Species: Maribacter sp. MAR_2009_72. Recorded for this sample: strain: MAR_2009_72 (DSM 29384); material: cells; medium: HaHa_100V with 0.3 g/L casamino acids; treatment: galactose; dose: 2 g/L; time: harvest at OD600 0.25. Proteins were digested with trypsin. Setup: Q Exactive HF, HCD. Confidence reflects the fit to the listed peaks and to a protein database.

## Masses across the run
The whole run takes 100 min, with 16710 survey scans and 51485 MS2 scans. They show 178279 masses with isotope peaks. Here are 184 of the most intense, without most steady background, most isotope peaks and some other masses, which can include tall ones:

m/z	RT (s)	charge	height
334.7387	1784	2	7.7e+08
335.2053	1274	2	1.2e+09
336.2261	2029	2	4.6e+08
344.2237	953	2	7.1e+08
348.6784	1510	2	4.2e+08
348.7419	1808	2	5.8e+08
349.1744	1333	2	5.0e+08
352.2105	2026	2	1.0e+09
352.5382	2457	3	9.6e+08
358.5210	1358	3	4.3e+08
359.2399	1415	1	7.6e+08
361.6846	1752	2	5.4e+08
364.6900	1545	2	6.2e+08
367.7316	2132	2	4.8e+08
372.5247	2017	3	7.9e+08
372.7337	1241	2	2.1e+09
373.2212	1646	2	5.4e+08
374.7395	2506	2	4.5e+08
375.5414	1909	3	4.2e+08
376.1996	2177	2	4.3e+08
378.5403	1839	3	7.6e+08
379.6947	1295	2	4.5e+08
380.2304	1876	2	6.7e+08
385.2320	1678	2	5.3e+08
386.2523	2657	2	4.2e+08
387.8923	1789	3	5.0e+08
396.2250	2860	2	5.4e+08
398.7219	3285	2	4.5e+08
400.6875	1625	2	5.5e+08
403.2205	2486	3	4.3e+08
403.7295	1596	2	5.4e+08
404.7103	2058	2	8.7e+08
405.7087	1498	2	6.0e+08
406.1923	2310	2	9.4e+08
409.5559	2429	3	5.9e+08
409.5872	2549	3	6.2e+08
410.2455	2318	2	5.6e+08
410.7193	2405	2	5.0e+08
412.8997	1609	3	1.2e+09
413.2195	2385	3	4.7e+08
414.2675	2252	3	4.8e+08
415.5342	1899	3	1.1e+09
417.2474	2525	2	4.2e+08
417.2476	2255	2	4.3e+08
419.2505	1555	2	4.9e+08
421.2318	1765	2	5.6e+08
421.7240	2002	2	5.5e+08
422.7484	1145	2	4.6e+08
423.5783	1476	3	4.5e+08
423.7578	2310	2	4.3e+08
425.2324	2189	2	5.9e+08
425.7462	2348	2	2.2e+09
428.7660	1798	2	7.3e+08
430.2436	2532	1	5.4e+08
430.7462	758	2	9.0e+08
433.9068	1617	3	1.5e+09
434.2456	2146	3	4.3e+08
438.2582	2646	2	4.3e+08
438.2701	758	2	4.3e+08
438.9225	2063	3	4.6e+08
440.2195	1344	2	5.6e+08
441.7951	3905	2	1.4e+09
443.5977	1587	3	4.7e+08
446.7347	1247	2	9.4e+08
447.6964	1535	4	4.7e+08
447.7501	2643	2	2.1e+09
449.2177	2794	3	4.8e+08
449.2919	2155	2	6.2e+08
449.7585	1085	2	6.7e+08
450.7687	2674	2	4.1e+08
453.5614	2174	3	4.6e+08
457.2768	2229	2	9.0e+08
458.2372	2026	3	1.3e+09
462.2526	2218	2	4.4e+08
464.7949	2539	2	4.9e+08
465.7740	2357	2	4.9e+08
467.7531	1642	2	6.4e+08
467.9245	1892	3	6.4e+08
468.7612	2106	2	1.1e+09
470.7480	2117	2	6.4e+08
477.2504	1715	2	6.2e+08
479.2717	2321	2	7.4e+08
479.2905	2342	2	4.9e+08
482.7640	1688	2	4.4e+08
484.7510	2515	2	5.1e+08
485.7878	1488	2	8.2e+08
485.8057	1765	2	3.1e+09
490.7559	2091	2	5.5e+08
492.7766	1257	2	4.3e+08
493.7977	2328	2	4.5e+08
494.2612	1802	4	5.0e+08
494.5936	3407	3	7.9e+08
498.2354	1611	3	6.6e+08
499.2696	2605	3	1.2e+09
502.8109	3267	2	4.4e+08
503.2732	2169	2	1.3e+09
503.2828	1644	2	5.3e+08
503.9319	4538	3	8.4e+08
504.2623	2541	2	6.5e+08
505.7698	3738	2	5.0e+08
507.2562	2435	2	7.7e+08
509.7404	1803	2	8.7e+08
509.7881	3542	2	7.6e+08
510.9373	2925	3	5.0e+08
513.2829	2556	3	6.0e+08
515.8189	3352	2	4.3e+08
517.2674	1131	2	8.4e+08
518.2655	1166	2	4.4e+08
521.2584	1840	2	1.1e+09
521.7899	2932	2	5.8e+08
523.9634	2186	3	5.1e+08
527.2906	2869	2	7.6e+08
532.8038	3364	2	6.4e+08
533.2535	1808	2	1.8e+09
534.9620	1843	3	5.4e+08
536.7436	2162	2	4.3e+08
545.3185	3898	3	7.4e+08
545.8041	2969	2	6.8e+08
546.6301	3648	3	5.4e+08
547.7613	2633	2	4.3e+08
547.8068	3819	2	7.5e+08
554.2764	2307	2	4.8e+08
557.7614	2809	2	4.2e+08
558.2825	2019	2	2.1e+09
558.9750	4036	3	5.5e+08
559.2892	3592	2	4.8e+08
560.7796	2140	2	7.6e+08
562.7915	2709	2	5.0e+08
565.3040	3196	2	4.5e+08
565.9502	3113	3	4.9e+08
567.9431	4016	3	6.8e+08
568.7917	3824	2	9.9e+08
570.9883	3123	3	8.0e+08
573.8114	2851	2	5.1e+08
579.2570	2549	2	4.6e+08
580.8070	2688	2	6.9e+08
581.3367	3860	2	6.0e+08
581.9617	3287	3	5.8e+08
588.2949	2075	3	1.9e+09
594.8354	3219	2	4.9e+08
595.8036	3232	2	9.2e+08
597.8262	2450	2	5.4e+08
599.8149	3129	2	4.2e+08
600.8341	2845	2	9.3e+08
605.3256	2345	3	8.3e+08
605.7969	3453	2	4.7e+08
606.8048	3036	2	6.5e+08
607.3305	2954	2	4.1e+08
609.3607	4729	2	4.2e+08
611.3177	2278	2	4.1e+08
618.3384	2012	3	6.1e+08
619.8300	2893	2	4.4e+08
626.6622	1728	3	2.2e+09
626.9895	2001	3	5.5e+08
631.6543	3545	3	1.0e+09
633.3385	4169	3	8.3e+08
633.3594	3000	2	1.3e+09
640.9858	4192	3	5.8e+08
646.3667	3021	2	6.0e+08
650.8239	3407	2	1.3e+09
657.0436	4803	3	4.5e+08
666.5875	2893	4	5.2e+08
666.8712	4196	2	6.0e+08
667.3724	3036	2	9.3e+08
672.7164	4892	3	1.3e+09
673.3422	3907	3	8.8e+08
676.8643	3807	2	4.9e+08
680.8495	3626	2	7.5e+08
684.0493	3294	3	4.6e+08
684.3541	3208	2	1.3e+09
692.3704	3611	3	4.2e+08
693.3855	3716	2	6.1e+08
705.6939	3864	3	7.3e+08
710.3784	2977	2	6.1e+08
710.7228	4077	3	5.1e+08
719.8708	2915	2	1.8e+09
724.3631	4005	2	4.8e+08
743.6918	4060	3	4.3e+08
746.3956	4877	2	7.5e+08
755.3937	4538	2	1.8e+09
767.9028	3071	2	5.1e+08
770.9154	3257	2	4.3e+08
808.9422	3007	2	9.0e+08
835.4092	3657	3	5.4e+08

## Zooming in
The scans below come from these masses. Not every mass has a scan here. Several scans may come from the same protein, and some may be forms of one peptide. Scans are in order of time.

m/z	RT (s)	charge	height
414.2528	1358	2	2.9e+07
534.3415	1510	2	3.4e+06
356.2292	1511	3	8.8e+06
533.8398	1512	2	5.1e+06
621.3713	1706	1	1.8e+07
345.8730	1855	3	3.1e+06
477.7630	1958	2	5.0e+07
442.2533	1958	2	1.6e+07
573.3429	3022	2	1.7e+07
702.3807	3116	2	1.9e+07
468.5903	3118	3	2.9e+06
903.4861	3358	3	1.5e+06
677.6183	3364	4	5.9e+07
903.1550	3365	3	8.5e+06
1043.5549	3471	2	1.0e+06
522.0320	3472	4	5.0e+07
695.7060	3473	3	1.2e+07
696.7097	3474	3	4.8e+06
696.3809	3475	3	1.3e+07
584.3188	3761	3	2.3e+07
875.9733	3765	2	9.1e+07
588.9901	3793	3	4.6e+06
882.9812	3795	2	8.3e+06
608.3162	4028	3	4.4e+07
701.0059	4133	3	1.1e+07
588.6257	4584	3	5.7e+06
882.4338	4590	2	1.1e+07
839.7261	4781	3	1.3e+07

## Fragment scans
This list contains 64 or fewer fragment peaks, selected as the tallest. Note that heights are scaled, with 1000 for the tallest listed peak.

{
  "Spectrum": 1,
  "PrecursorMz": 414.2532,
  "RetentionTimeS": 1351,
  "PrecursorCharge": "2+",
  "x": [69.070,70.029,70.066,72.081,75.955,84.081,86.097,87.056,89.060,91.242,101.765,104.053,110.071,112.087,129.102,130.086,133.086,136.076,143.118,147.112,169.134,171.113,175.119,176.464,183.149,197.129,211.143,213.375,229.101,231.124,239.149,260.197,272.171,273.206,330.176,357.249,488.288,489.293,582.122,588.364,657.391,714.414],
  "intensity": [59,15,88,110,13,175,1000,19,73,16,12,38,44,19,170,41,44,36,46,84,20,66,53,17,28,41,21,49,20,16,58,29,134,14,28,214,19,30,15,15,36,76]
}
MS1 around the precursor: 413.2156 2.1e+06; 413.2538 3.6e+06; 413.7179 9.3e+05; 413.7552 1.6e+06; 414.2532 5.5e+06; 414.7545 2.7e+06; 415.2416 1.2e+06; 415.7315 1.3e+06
Suggested sequence: IGSNVPLK (prob. 50%); else IGSNVPIK (prob. 50%)
The sequence fits with Ile and with Leu.
From: Peptidyl-prolyl cis-trans isomerase (SAMN05192540_2471, A0A1H4Q4C4, Maribacter dokdonensis)
Assigned peaks (top candidate):
y1	147.112
y2	260.197
y3	357.249
y6	657.391
y7	714.414
b2	171.113
y1-H2O	129.102
y1-NH3	130.086
a2	143.118
internal-VP-CO	169.134
internal-PL-CO	183.149
internal-VP	197.129
internal-PL	211.143
imm(P)	70.066
imm(V)	72.081
imm(K-NH3)	84.081
imm(L/I)	86.097
imm(N)	87.056

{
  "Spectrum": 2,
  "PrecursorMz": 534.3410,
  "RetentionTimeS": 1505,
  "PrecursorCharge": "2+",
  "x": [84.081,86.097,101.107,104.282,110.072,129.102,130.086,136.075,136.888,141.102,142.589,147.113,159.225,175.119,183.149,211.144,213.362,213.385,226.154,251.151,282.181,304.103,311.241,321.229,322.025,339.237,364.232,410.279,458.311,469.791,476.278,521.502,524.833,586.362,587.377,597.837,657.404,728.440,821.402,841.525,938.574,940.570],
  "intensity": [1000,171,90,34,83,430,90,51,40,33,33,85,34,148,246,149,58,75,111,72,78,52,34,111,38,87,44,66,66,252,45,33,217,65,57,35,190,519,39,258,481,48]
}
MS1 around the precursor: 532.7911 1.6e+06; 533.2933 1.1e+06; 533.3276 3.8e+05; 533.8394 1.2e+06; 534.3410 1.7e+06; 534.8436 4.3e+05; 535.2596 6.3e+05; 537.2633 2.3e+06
Suggested sequence: KPIAAQGILR via the M+1 peak (prob. 99%)
Assigned peaks:
y1	175.119
y4	458.311
y5	586.362
y6	657.404
y7	728.440
y8	841.525
y9	938.574
y9 2+	469.791
b2	226.154
b3	339.237
b4	410.279
b3-H2O	321.229
a1	101.107
a3	311.241
precursor-H2O 2+	524.833
internal-PI-CO	183.149
internal-PI	211.144
internal-PIA	282.181
imm(K-NH3)	84.081
imm(L/I)	86.097

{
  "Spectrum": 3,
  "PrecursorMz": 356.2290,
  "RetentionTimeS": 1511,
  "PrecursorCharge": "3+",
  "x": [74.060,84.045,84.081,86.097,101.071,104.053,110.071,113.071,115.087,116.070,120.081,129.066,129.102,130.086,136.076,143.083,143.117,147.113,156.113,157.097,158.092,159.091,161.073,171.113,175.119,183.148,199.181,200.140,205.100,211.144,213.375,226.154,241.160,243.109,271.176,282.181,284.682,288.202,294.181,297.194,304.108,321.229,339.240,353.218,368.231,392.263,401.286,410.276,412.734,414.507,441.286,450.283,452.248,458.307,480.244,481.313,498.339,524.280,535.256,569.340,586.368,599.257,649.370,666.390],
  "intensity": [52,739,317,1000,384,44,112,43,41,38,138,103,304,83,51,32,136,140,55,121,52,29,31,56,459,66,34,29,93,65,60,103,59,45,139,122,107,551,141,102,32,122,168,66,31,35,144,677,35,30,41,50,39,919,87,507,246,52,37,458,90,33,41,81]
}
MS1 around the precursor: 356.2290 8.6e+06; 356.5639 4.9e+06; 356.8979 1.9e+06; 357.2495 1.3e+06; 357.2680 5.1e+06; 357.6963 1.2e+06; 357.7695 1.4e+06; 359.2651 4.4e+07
Suggested sequence: KPIAAQGILR (prob. 99%)
Assigned peaks:
y1	175.119
y2	288.202
y3	401.286
y4	458.307
y5	586.368
b2	226.154
b3	339.240
b4	410.276
b5	481.313
b5 2+	241.160
b7	666.390
y1-NH3	158.092
y2-NH3	271.176
y4-NH3	441.286
y5-NH3	569.340
b3-H2O	321.229
b4-H2O	392.263
b7-NH3	649.370
internal-AA-CO	115.087
internal-AA	143.083
internal-GI-CO	143.117
internal-GI	171.113
internal-PI-CO	183.148
internal-PI	211.144
internal-PIA	282.181
internal-PIAA	353.218
imm(Q-NH3)	84.045
imm(K-NH3)	84.081
imm(L/I)	86.097
imm(Q)	101.071

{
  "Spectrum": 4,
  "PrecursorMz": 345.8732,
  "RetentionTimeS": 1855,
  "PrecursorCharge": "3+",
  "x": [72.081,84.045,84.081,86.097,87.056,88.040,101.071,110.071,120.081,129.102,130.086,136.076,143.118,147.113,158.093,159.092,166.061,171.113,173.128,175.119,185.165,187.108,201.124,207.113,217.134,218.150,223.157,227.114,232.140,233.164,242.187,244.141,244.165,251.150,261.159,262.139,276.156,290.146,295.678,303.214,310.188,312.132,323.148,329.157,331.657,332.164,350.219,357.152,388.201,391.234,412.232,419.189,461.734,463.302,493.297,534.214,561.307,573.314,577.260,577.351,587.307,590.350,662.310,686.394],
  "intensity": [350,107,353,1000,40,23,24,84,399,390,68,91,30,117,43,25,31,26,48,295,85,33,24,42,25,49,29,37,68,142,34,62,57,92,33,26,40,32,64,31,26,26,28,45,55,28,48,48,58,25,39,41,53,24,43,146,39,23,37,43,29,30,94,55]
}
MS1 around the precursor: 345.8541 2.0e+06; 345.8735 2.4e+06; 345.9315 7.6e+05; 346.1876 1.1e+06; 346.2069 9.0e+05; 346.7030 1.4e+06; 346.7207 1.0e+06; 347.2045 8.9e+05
Suggested sequence: VLHLNINGR (prob. 99%)
Assigned peaks:
y1	175.119
y2	232.140
y5	573.314
y6	686.394
y7 2+	412.232
b3	350.219
b4	463.302
b5	577.351
y1-NH3	158.093
y3-NH3	329.157
a2	185.165
imm(V)	72.081
imm(L/I)	86.097
imm(N)	87.056
imm(H)	110.071

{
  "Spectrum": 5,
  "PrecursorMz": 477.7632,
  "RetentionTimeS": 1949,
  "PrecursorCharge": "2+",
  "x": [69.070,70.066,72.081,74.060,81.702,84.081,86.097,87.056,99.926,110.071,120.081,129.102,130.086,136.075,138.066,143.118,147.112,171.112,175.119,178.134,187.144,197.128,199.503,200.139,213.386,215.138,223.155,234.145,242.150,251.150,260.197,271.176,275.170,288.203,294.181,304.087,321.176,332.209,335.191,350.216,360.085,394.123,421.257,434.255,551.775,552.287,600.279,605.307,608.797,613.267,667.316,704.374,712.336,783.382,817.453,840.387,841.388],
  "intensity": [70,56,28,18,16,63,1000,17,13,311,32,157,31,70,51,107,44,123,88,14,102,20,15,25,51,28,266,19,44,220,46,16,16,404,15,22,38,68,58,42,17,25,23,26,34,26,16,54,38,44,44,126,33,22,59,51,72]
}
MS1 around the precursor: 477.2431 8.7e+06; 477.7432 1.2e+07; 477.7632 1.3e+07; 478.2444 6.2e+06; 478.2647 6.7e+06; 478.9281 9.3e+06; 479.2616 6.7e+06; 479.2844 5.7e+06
Suggested sequence: HLVAMDIR (prob. 99%)
Assigned peaks:
y1	175.119
y2	288.203
y5	605.307
y6	704.374
y7	817.453
b2	251.150
b3	350.216
b4	421.257
b5	552.287
b6	667.316
y2-NH3	271.176
b3-H2O	332.209
a2	223.155
internal-VA-CO	143.118
internal-VA	171.112
imm(V)	72.081
imm(L/I)	86.097
imm(H)	110.071

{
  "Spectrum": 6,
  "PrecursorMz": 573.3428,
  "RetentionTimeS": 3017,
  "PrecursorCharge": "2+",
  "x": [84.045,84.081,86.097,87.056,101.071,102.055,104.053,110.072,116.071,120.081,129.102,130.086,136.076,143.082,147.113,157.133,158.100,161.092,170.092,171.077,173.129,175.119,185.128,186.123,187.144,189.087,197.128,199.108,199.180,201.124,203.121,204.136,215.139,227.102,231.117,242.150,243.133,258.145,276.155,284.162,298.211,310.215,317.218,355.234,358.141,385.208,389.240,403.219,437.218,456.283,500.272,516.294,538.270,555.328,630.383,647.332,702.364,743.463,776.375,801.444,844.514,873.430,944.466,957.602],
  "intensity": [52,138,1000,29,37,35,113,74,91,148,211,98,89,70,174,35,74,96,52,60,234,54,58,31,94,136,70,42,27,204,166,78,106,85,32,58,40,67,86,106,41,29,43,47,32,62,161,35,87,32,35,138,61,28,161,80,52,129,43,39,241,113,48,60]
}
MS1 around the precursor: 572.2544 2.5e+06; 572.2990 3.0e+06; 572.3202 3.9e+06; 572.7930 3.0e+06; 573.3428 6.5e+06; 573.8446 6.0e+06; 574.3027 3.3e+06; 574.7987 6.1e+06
Suggested sequence: STITILQIEK (prob. 99%)
From: Peptidyl-prolyl cis-trans isomerase (SAMN05192540_2471, A0A1H4Q4C4, Maribacter dokdonensis)
Assigned peaks:
y1	147.113
y2	276.155
y3	389.240
y5	630.383
y6	743.463
y7	844.514
y8	957.602
b2	189.087
b4	403.219
y1-H2O	129.102
y1-NH3	130.086
y2-H2O	258.145
y4-NH3	500.272
b2-H2O	171.077
b3-H2O	284.162
b4-H2O	385.208
a2	161.092
internal-TI-CO	187.144
internal-TI-H2O	197.128
internal-TI	215.139
internal-LQ	242.150
internal-IE	243.133
internal-ILQ	355.234
internal-TILQ	456.283
imm(E-H2O)	84.045
imm(K-NH3)	84.081
imm(L/I)	86.097
imm(Q)	101.071
imm(E)	102.055
Likely co-fragmented peptide: SLAPEMPFPR [z=2] - y1 175.119, b2 201.124, y4 516.294, y5 647.332, y6 776.375, y7 873.430, y8 944.466

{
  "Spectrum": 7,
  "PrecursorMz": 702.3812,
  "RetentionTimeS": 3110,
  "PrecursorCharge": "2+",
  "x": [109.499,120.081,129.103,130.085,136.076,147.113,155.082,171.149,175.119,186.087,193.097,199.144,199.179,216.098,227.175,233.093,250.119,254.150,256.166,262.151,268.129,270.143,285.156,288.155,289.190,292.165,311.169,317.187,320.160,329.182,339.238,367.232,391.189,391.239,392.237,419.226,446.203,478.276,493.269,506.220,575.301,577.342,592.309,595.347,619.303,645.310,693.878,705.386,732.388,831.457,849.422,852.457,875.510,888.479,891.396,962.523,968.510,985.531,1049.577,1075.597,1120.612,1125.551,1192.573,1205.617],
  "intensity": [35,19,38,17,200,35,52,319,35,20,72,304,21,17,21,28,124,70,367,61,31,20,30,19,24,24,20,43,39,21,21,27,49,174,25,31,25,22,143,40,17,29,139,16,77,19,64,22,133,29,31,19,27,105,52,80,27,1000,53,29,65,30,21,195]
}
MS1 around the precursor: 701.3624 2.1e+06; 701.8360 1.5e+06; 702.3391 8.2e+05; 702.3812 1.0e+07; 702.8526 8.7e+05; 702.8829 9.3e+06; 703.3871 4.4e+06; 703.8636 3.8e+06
Suggested sequence: VVGYPGVIIDESR (prob. 99%)
Assigned peaks:
y1	175.119
y2	262.151
y3	391.189
y4	506.220
y5	619.303
y6	732.388
y7	831.457
y8	888.479
y9	985.531
y9 2+	493.269
y11	1205.617
b2	199.144
b3	256.166
b4	419.226
y9-NH3	968.510
a2	171.149
internal-PG	155.082
internal-II-CO	199.179
internal-II	227.175
internal-PGV	254.150
internal-VGY	320.160
internal-PGVI	367.232
internal-PGVIID	595.347
imm(Y)	136.076
Likely co-fragmented peptide: QGVASSGQIVFGVR [z=2] - b2 186.087, b3 285.156, y4 478.276, y5 577.342, y8 875.510, y10 1049.577, y11 1120.612

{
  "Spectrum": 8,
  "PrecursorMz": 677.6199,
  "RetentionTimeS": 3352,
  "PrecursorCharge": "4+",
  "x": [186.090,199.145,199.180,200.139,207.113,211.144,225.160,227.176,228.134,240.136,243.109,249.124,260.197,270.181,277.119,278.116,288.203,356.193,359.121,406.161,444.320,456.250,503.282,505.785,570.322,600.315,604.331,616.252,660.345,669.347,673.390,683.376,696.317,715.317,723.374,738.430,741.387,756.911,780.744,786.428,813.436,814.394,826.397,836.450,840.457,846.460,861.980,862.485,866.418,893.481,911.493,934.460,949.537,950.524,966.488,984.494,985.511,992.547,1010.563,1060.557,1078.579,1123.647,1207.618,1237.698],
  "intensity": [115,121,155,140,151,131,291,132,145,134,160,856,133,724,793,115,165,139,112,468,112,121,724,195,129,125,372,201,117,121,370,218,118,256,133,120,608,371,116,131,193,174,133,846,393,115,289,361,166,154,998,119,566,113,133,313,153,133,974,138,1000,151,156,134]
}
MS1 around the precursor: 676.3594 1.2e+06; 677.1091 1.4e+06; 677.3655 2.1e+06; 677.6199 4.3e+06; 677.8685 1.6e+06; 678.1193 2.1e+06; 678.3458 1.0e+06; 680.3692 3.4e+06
Suggested sequence: GLVVDDQKEPLFGANIVAVHTPTGTK via the M+1 peak (prob. 90%)
Assigned peaks:
y5	503.282
y6	604.331
y7	741.387
y8	840.457
y9	911.493
y9 2+	456.250
y10	1010.563
y10 2+	505.785
y11	1123.647
y12	1237.698
y14 2+	683.376
y15 2+	756.911
y17 2+	861.980
b3	270.181
b9	984.494
y7-H2O	723.374
y9-H2O	893.481
y10-H2O	992.547
b9-H2O	966.488
internal-VV	199.145
internal-NI-CO	200.139
internal-PL	211.144
internal-NI	228.134
internal-GAN	243.109
internal-GANI	356.193
internal-DDQ	359.121
internal-PLFGAN	600.315
y17 2+ isotope	862.485

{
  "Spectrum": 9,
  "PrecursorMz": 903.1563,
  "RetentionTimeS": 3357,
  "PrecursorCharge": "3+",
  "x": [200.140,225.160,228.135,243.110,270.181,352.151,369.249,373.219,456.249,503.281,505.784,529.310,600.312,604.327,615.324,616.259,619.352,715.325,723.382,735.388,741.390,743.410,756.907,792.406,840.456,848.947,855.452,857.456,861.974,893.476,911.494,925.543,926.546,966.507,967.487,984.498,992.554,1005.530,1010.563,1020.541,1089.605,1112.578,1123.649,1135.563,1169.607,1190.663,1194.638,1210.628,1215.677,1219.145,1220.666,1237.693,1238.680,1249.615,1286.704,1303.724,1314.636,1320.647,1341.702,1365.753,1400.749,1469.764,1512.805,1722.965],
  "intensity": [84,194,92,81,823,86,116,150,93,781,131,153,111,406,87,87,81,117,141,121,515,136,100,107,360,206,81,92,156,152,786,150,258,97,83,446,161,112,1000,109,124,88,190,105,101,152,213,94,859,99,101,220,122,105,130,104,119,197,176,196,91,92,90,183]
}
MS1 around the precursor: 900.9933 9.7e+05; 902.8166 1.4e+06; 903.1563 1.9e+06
Suggested sequence: GLVVDDQKEPLFGANIVAVHTPTGTK via the M+1 peak (prob. 99%)
Assigned peaks:
y5	503.281
y6	604.327
y7	741.390
y8	840.456
y9	911.494
y9 2+	456.249
y10	1010.563
y10 2+	505.784
y11	1123.649
y12	1237.693
y12 2+	619.352
y14	1365.753
y15	1512.805
y15 2+	756.907
y17	1722.965
y17 2+	861.974
y22 2+	1169.607
y23 2+	1219.145
b3	270.181
b4	369.249
b8	855.452
b9	984.498
b11	1194.638
b12	1341.702
b14	1469.764
b14 2+	735.388
b15 2+	792.406
b16 2+	848.947
y7-H2O	723.382
y9-H2O	893.476
y10-H2O	992.554
y12-NH3	1220.666
y23-NH3 2+	1210.628
internal-NI-CO	200.140
internal-NI	228.135
internal-GAN	243.110
internal-PLFGAN	600.312

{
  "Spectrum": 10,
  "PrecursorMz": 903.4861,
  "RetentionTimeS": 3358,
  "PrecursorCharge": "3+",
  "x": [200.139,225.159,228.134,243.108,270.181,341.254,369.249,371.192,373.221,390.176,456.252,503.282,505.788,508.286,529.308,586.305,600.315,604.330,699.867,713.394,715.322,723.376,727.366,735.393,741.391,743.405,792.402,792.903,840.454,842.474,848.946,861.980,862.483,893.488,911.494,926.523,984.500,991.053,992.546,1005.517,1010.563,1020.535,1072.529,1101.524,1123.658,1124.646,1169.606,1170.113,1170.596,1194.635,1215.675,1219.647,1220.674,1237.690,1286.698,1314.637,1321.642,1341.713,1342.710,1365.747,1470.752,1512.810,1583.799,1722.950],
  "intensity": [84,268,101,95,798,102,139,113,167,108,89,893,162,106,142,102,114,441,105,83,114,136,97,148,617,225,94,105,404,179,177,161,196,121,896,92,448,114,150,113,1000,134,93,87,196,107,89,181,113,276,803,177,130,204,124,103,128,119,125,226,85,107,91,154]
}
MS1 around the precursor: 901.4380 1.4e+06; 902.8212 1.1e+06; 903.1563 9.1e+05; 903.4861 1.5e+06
Suggested sequence: GLVVDDQKEPLFGANIVAVHTPTGTK via the M+2 peak (prob. 99%)
Assigned peaks:
y5	503.282
y6	604.330
y7	741.391
y8	840.454
y9	911.494
y9 2+	456.252
y10	1010.563
y10 2+	505.788
y11	1123.658
y12	1237.690
y14	1365.747
y15	1512.810
y17	1722.950
y17 2+	861.980
y22 2+	1169.606
b3	270.181
b4	369.249
b7	727.366
b9	984.500
b11	1194.635
b12	1341.713
b13 2+	699.867
b14 2+	735.393
b15	1583.799
b15 2+	792.402
b16 2+	848.946
y7-H2O	723.376
y9-H2O	893.488
y10-H2O	992.546
y12-NH3	1220.674
a4	341.254
internal-NI-CO	200.139
internal-NI	228.134
internal-GAN	243.108
internal-FGAN	390.176
internal-PLFGAN	600.315
b15 2+ isotope	792.903
y17 2+ isotope	862.483
y22 2+ isotope	1170.113
b12 isotope	1342.710

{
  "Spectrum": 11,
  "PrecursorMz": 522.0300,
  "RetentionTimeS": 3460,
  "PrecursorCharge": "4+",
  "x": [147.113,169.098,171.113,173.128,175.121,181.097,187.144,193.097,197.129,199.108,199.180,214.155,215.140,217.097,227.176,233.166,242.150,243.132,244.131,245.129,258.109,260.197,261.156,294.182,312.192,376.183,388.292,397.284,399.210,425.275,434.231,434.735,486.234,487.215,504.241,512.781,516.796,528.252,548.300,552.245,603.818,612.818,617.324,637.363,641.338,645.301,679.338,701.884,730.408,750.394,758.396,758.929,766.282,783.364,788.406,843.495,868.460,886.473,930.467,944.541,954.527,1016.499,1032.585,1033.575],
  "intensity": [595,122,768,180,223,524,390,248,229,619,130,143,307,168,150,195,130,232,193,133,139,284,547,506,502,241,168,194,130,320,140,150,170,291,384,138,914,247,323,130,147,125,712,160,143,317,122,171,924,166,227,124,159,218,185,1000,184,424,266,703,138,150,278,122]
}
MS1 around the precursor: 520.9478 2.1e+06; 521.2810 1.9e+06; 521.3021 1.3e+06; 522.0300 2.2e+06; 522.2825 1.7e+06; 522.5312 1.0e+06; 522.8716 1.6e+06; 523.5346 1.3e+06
Suggested sequence: TTFGYLEQIPFREDLKK (prob. 90%)
Assigned peaks:
y1	147.113
y3	388.292
y8	1032.585
y8 2+	516.796
y10 2+	637.363
y11 2+	701.884
y14 2+	868.460
b5-H2O	552.245

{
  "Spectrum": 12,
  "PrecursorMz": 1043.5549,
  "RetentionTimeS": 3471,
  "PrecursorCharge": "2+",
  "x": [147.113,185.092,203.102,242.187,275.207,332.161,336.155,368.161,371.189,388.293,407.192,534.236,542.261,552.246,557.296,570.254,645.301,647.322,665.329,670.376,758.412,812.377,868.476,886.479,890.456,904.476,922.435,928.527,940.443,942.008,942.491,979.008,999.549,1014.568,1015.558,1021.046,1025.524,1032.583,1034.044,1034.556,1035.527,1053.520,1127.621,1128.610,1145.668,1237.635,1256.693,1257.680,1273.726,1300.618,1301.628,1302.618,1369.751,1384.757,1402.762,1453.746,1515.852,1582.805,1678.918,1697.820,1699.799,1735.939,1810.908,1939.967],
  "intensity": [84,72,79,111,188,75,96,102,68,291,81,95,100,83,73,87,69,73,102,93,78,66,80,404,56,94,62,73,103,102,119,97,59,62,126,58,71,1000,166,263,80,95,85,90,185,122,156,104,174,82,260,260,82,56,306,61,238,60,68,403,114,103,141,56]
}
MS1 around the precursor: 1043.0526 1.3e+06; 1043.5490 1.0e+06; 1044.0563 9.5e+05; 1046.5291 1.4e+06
Suggested sequence: TTFGYLEQIPFREDLKK via the M+1 peak (prob. 99%)
Assigned peaks:
y1	147.113
y2	275.207
y3	388.293
y8	1032.583
y9	1145.668
y10	1273.726
y11	1402.762
y12	1515.852
y13	1678.918
y14	1735.939
y14 2+	868.476
y15 2+	942.008
b2	203.102
b4	407.192
b5	570.254
b7	812.377
b8	940.443
b9	1053.520
b12	1453.746
b13	1582.805
b14	1697.820
b15	1810.908
y8-H2O	1014.568
y8-NH3	1015.558
y10-NH3	1256.693
y11-H2O	1384.757
b2-H2O	185.092
b3-H2O	332.161
b5-H2O	552.246
b6-H2O	665.329
b8-H2O	922.435
b9-H2O	1035.527
a5	542.261
a9	1025.524
precursor-H2O 2+	1034.044
internal-LK	242.187
internal-FGY	368.161
internal-LEQ	371.189
internal-PFRED	645.301

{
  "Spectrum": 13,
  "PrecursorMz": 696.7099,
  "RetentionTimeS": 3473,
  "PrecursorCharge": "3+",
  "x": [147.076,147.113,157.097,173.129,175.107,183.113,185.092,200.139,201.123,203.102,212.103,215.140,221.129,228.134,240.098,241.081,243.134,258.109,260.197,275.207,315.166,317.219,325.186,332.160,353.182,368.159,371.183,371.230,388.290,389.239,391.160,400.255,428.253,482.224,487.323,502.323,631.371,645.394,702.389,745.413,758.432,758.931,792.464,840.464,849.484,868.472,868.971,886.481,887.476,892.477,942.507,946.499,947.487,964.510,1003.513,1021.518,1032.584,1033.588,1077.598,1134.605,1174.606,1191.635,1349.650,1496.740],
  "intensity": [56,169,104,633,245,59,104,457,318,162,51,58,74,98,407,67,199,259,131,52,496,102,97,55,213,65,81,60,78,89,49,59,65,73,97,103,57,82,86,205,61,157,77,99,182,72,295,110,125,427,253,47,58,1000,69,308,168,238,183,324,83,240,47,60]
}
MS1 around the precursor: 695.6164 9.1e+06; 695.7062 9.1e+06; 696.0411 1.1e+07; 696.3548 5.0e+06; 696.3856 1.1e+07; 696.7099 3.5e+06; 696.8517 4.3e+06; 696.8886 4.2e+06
Suggested sequence: TTFGYLEQIPFREDLKK via the M+3 peak (prob. 60%); else TTFGYLEQ(+0.98)IPFREDLKK via the M+2 peak (prob. 30%)
A deamidated peptide is hard to tell from a heavier isotope of the unmodified one.
Assigned peaks (top candidate):
y1	147.113
y2	275.207
y3	388.290
y8	1032.584
y12 2+	758.432
y14 2+	868.472
b2	203.102
b2-H2O	185.092
b3-H2O	332.160
a2	175.107
y12 2+ isotope	758.931
y14 2+ isotope	868.971
y8 isotope	1033.588

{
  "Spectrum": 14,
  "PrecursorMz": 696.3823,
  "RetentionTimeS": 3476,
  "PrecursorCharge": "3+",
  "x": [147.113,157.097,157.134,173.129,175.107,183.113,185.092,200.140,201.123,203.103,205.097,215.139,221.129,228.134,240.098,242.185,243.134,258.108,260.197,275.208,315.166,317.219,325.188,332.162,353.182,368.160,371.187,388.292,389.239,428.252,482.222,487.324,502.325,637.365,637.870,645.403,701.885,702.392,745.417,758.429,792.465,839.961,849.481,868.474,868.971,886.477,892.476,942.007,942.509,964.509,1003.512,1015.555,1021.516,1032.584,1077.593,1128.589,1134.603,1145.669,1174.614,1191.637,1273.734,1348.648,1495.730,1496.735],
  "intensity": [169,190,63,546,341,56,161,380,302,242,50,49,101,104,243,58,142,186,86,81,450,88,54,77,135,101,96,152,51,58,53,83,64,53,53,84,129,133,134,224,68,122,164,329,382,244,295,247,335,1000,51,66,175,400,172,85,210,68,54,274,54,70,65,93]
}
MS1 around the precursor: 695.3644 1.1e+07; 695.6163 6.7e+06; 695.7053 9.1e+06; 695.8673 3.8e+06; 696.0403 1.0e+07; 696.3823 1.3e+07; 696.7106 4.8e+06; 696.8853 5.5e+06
Suggested sequence: TTFGYLEQIPFREDLKK via the M+2 peak (prob. 90%)
Assigned peaks:
y1	147.113
y2	275.208
y3	388.292
y8	1032.584
y9	1145.669
y10	1273.734
y10 2+	637.365
y11 2+	701.885
y12 2+	758.429
y13 2+	839.961
y14 2+	868.474
y15 2+	942.007
b2	203.103
y8-NH3	1015.555
b2-H2O	185.092
b3-H2O	332.162
a2	175.107
internal-FGY	368.160
y10 2+ isotope	637.870
y11 2+ isotope	702.392
y14 2+ isotope	868.971
y15 2+ isotope	942.509

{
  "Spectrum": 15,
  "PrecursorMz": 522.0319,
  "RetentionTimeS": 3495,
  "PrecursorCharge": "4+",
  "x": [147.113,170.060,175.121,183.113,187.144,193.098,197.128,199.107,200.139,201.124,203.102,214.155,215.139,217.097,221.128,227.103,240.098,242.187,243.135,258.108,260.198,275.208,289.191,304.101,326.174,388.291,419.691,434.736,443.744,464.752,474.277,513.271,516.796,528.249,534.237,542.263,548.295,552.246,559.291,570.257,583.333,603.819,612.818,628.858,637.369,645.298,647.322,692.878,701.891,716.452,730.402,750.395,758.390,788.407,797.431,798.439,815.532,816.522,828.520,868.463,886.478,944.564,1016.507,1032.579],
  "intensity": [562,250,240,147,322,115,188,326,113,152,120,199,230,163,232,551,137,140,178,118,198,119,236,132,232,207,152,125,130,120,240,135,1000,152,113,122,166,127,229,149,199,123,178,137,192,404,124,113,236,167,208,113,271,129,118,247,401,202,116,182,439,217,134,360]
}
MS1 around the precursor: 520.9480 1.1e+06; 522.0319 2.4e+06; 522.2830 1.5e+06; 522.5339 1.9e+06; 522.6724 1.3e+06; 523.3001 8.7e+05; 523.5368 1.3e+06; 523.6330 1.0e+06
The same precursor as scan 11. Recurring here: scan 11's y1, y3, y8, y8 2+, y10 2+, y11 2+ and y14 2+.
Suggested sequence: TTFGYLEQIPFREDLKK (prob. 99%)
Assigned peaks:
y1	147.113
y2	275.208
y3	388.291
y8	1032.579
y8 2+	516.796
y10 2+	637.369
y11 2+	701.891
y14 2+	868.463
b2	203.102
b5	570.257
y10-NH3 2+	628.858
y11-H2O 2+	692.878
b5-H2O	552.246
a5	542.263
internal-PFRED	645.298

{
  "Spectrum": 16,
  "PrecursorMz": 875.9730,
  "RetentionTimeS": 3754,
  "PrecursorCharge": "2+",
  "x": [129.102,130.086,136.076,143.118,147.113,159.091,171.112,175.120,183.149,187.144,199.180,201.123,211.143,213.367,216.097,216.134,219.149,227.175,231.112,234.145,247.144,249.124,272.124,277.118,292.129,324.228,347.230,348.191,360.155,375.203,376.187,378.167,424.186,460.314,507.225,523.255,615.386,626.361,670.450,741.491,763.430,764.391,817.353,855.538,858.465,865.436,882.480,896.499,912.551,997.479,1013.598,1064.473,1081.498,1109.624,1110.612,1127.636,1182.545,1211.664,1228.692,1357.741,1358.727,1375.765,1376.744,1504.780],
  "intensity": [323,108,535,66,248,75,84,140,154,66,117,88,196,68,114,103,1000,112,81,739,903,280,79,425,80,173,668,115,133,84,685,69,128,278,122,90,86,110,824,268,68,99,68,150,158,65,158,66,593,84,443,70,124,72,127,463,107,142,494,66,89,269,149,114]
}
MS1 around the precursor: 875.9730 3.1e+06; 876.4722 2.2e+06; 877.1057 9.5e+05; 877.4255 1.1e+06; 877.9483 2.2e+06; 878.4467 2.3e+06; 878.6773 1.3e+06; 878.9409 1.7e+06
Suggested sequence: VFEFTNTGNAPLIISK (prob. 99%)
Assigned peaks:
y1	147.113
y2	234.145
y3	347.230
y4	460.314
y6	670.450
y7	741.491
y8	855.538
y9	912.551
y10	1013.598
y11	1127.636
y12	1228.692
y13	1375.765
b2	247.144
b3	376.187
b4	523.255
b10	1081.498
y1-H2O	129.102
y1-NH3	130.086
y2-H2O	216.134
y11-H2O	1109.624
y11-NH3	1110.612
y12-NH3	1211.664
y13-H2O	1357.741
y13-NH3	1358.727
b10-NH3	1064.473
a2	219.149
a3	348.191
internal-PL-CO	183.149
internal-LI-CO	199.180
internal-IS	201.123
internal-PL	211.143
internal-TN	216.097
internal-LI	227.175
internal-FT-H2O	231.112
internal-FT	249.124
internal-FE	277.118
internal-PLI	324.228
internal-EFT-H2O	360.155
internal-EFT	378.167
internal-FEF	424.186

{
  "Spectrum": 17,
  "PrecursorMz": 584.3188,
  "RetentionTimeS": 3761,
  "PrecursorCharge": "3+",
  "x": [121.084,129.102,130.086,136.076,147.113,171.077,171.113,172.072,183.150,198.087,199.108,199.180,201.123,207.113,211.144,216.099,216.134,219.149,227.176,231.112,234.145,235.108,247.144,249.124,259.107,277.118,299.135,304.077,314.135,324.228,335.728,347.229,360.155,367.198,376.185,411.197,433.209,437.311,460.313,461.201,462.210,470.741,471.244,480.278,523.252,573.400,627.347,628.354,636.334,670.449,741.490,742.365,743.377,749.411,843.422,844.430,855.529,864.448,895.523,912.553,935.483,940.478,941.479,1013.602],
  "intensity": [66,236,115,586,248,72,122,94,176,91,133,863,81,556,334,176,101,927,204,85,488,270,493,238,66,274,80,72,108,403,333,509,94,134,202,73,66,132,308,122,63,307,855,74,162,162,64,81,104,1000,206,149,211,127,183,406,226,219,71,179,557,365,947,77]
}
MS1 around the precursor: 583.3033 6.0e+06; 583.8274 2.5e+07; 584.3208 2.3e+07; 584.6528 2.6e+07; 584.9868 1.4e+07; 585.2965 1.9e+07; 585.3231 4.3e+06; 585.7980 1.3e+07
The same neutral mass as scan 16, in a different charge state and at about the same time. The peaks in common include scan 16's y2, y3, y4, y6, y7, y8, y9 and y10.
Suggested sequence: VFEFTNTGNAPLIISK (prob. 99%)
Assigned peaks:
y1	147.113
y2	234.145
y3	347.229
y4	460.313
y5	573.400
y6	670.449
y6 2+	335.728
y7	741.490
y8	855.529
y9	912.553
y10	1013.602
b2	247.144
b3	376.185
b4	523.252
y1-H2O	129.102
y1-NH3	130.086
y2-H2O	216.134
y9-NH3	895.523
a2	219.149
internal-PLII	437.311
Likely co-fragmented peptide: LIPTDFIGYK [z=2] - b2 227.176, b3 324.228, y3 367.198, y4 480.278, y5 627.347, y7 843.422, y8 940.478

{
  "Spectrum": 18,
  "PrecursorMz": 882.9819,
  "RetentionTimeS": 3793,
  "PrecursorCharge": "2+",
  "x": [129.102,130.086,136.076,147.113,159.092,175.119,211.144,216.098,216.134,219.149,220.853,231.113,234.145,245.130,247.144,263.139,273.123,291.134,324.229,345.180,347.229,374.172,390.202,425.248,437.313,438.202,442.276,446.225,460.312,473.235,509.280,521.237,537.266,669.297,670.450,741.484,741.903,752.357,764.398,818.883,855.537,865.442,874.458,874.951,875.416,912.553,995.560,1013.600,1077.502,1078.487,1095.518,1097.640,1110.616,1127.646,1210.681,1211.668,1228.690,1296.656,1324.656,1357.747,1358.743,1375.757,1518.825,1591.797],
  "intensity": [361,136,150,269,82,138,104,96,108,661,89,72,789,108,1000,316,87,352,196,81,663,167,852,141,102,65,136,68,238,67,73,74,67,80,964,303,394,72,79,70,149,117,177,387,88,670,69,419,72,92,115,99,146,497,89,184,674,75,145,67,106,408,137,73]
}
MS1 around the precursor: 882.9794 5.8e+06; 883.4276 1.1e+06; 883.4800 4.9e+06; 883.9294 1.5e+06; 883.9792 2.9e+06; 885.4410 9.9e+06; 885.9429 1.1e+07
Compared with scan 17, this peptide measures about 14.01 Da heavier. Shared peaks include that scan's y2, y3, y4, y6, y7, y8, y9 and y10. Moved by the same mass: scan 17's b3 to 390.202, b4 to 537.266.
Suggested sequence: VFE(+14.02)FTNTGNAPLIISK (prob. 90%)
Assigned peaks:
y1	147.113
y2	234.145
y3	347.229
y4	460.312
y6	670.450
y7	741.484
y8	855.537
y9	912.553
y10	1013.600
y11	1127.646
y12	1228.690
y13	1375.757
y14	1518.825
b2	247.144
b3	390.202
b4	537.266
b6	752.357
b10	1095.518
y1-H2O	129.102
y1-NH3	130.086
y2-H2O	216.134
y11-NH3	1110.616
y12-H2O	1210.681
y12-NH3	1211.668
y13-H2O	1357.747
y13-NH3	1358.743
b10-H2O	1077.502
b10-NH3	1078.487
a2	219.149
internal-PL	211.144
internal-TN	216.098
internal-FE(+14.02)-CO	263.139
internal-FE(+14.02)-H2O	273.123
internal-FE(+14.02)	291.134
internal-PLI	324.229
internal-PLII	437.313
internal-FE(+14.02)F	438.202

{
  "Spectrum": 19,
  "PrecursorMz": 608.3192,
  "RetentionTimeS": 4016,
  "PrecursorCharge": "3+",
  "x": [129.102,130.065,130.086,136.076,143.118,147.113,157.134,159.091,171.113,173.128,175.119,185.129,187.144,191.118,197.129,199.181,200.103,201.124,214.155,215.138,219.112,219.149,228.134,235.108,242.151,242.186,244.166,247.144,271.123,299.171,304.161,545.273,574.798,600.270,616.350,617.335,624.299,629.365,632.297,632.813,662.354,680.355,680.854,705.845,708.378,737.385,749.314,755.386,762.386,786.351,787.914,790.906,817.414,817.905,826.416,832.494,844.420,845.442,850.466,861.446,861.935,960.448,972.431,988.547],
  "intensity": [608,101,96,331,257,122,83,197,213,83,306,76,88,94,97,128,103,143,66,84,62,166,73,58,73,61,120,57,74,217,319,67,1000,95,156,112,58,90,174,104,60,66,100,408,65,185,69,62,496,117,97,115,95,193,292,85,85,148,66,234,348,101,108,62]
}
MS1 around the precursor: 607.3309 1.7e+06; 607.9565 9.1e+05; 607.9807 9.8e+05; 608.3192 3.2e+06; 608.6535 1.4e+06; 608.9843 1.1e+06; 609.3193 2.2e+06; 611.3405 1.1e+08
Suggested sequence: VAQLFDMRPFAIEER via the M+1 peak (prob. 99%)
Assigned peaks:
y1	175.119
y2	304.161
y7	861.446
y9 2+	574.798
y11 2+	705.845
y12 2+	762.386
y13 2+	826.416
y14 2+	861.935
b2	171.113
b3	299.171
y7-NH3	844.420
y13-H2O 2+	817.414
y13-NH3 2+	817.905
a2	143.118
internal-AI-CO	157.134
internal-AI	185.129
internal-FA-CO	191.118
internal-AQ	200.103
internal-QL-CO	214.155
internal-FA	219.112
internal-QL	242.151

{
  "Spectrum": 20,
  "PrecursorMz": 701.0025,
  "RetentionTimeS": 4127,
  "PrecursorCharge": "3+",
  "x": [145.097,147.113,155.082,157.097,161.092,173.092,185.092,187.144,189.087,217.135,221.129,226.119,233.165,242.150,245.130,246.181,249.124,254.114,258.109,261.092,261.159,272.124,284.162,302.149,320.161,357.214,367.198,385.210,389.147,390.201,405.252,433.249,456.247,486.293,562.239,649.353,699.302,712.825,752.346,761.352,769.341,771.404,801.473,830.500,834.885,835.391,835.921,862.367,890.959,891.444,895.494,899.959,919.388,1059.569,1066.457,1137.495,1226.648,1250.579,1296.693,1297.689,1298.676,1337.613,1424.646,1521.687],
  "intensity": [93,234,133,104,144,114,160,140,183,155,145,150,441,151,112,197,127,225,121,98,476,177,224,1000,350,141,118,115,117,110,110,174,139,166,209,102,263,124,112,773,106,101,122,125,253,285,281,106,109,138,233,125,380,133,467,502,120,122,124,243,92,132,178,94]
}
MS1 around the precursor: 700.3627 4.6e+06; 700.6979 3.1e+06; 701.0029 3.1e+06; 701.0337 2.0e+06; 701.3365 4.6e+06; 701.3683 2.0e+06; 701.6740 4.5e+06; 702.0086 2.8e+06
Suggested sequence: ATFLFPSSIAFGYHGDENK (prob. 50%); else ATFLFPSSLAFGYHGDENK (prob. 50%)
The sequence fits with Ile and with Leu.
From: Peptidyl-prolyl cis-trans isomerase (SAMN05192540_2471, A0A1H4Q4C4, Maribacter dokdonensis)
Assigned peaks (top candidate):
y1	147.113
y2	261.159
y3	390.201
y5	562.239
y6	699.302
y7	862.367
y8	919.388
y9	1066.457
y10	1137.495
y11	1250.579
y12	1337.613
y13	1424.646
y13 2+	712.825
y14	1521.687
y14 2+	761.352
y15 2+	834.885
b2	173.092
b3	320.161
b4	433.249
y14-H2O 2+	752.346
b2-H2O	155.082
b3-H2O	302.149
a2	145.097
a4	405.252
internal-PS-CO	157.097
internal-PS	185.092
internal-FP-CO	217.135
internal-TF-CO	221.129
internal-FP	245.130
internal-TF	249.124
internal-PSS-H2O	254.114
internal-PSS	272.124
internal-PSSI	385.210
internal-PSSIA	456.247
y15 2+ isotope	835.391

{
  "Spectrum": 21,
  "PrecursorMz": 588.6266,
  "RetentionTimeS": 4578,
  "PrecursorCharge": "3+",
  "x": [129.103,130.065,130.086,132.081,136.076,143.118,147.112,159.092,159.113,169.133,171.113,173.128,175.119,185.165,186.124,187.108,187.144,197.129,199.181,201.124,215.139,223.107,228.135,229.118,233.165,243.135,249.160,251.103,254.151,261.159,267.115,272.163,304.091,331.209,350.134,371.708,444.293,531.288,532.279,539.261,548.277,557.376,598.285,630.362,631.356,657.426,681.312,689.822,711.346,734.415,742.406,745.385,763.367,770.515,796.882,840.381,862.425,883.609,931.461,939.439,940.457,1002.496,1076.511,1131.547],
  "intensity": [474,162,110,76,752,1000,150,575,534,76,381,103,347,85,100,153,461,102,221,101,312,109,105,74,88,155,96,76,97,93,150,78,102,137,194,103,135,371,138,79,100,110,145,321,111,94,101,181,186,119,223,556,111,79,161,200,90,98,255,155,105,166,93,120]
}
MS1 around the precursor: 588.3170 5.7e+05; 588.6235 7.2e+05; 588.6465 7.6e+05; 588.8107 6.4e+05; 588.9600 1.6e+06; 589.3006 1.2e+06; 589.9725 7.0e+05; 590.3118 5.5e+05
Suggested sequence: AVADYLEAWDVNREI (prob. 99%)
Assigned peaks:
y4	531.288
y5	630.362
y6	745.385
y7	931.461
y8	1002.496
y9	1131.547
b2	171.113
y2-H2O	243.135
a2	143.118
internal-ADY	350.134
imm(Y)	136.076
imm(W)	159.092
Likely co-fragmented peptide: GITINTSHVEYSTANR [z=3] - y1 175.119, b3 272.163, y5 548.277, y6 711.346, y7 840.381, y9 1076.511

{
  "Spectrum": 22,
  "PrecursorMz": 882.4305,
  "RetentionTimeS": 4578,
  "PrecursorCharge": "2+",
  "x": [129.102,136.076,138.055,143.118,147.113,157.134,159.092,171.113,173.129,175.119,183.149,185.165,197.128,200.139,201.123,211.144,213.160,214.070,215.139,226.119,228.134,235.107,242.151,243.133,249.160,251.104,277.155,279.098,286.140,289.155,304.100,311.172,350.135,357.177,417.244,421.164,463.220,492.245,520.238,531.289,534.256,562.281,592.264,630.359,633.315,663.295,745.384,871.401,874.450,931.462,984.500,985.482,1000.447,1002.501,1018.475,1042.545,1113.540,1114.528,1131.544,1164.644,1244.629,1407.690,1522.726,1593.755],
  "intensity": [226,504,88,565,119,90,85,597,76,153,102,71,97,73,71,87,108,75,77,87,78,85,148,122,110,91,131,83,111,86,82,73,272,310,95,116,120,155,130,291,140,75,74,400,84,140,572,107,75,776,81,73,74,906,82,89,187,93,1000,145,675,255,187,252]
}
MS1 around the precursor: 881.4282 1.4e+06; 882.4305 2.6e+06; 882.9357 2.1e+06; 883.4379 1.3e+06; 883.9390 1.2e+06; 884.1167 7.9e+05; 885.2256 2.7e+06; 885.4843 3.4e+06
The same neutral mass as scan 21, in a different charge state and at about the same time. Shared peaks include that scan's b2, y4, y5, y6, y7, y8 and y9.
Suggested sequence: AVADYLEAWDVNREI (prob. 99%)
Assigned peaks:
y3	417.244
y4	531.289
y5	630.359
y6	745.384
y7	931.462
y8	1002.501
y9	1131.544
y10	1244.629
y11	1407.690
y12	1522.726
y13	1593.755
b2	171.113
b3	242.151
b4	357.177
b5	520.238
y2-H2O	243.133
y8-NH3	985.482
y9-H2O	1113.540
a2	143.118
a5	492.245
internal-YL-CO	249.160
internal-DY-CO	251.104
internal-YL	277.155
internal-DY	279.098
internal-VAD	286.140
internal-ADY	350.135
internal-ADYL	463.220
imm(Y)	136.076
imm(W)	159.092

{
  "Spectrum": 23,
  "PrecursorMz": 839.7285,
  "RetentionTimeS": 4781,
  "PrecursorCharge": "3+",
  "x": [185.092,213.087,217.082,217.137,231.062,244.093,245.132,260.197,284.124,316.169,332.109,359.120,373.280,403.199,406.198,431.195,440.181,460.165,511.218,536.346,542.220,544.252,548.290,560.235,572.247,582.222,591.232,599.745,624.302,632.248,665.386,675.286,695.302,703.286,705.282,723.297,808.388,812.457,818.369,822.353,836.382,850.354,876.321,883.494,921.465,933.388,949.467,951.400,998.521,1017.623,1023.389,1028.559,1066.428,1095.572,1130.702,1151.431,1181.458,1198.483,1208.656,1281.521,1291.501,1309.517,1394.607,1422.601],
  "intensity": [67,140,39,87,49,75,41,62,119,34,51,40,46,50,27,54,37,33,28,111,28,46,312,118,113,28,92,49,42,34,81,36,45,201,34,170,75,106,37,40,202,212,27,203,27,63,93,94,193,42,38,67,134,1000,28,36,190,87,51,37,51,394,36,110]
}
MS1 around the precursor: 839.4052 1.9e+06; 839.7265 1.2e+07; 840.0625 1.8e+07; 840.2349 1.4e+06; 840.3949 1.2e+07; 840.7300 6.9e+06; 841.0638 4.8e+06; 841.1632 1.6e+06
Suggested sequence: ASFEHMFTDDQLPDAFEYLIK (prob. 99%)
Assigned peaks:
y2	260.197
y3	373.280
y4	536.346
y5	665.386
y6	812.457
y7	883.494
y8	998.521
y9	1095.572
y9 2+	548.290
y10	1208.656
b5	572.247
b6	703.286
b7	850.354
b8	951.400
b9	1066.428
b10	1181.458
b10 2+	591.232
b11	1309.517
b12	1422.601
b8-H2O	933.388
b10-H2O 2+	582.222
b11-H2O	1291.501
a5	544.252
a11	1281.521
a12	1394.607
internal-PD-CO	185.092
internal-PD	213.087
internal-TD	217.082
internal-DD	231.062
internal-DQ	244.093
internal-PDA	284.124
internal-TDD	332.109
internal-DDQ	359.120
internal-EYL	406.198
internal-PDAF	431.195
internal-FEY	440.181
internal-TDDQ	460.165
internal-AFEY	511.218
internal-PDAFE	560.235
internal-PDAFEY	723.297

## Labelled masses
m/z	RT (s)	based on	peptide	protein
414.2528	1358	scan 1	IGSNVPLK (I or L uncertain)	Peptidyl-prolyl cis-trans isomerase (A0A1H4Q4C4)
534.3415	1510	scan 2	KPIAAQGILR via the M+1 peak	-
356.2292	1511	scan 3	KPIAAQGILR	-
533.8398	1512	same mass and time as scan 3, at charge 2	KPIAAQGILR	-
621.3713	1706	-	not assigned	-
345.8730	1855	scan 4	VLHLNINGR	-
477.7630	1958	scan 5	HLVAMDIR	-
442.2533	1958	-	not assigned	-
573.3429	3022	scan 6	STITILQIEK	Peptidyl-prolyl cis-trans isomerase (A0A1H4Q4C4)
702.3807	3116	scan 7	VVGYPGVIIDESR	-
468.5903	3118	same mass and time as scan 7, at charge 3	VVGYPGVIIDESR	-
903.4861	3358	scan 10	GLVVDDQKEPLFGANIVAVHTPTGTK via the M+2 peak	-
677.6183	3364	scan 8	GLVVDDQKEPLFGANIVAVHTPTGTK via the M+1 peak	-
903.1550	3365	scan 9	GLVVDDQKEPLFGANIVAVHTPTGTK via the M+1 peak	-
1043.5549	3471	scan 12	TTFGYLEQIPFREDLKK via the M+1 peak	-
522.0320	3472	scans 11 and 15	TTFGYLEQIPFREDLKK	-
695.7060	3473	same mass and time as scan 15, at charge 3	TTFGYLEQIPFREDLKK	-
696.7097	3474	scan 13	TTFGYLEQIPFREDLKK via the M+3 peak (uncertain)	-
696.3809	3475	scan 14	TTFGYLEQIPFREDLKK via the M+2 peak	-
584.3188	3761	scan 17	VFEFTNTGNAPLIISK	-
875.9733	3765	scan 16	VFEFTNTGNAPLIISK	-
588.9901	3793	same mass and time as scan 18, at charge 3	VFE(+14.02)FTNTGNAPLIISK	-
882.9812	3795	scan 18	VFE(+14.02)FTNTGNAPLIISK	-
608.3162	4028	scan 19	VAQLFDMRPFAIEER via the M+1 peak	-
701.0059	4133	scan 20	ATFLFPSSIAFGYHGDENK (I or L uncertain)	Peptidyl-prolyl cis-trans isomerase (A0A1H4Q4C4)
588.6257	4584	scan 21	AVADYLEAWDVNREI	-
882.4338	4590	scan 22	AVADYLEAWDVNREI	-
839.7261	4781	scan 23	ASFEHMFTDDQLPDAFEYLIK	-

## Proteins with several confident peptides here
- Scans 1, 6 and 20: 3 peptides of Peptidyl-prolyl cis-trans isomerase (SAMN05192540_2471, A0A1H4Q4C4, Maribacter dokdonensis). These scans cover residues 140-176 of its 183 residues.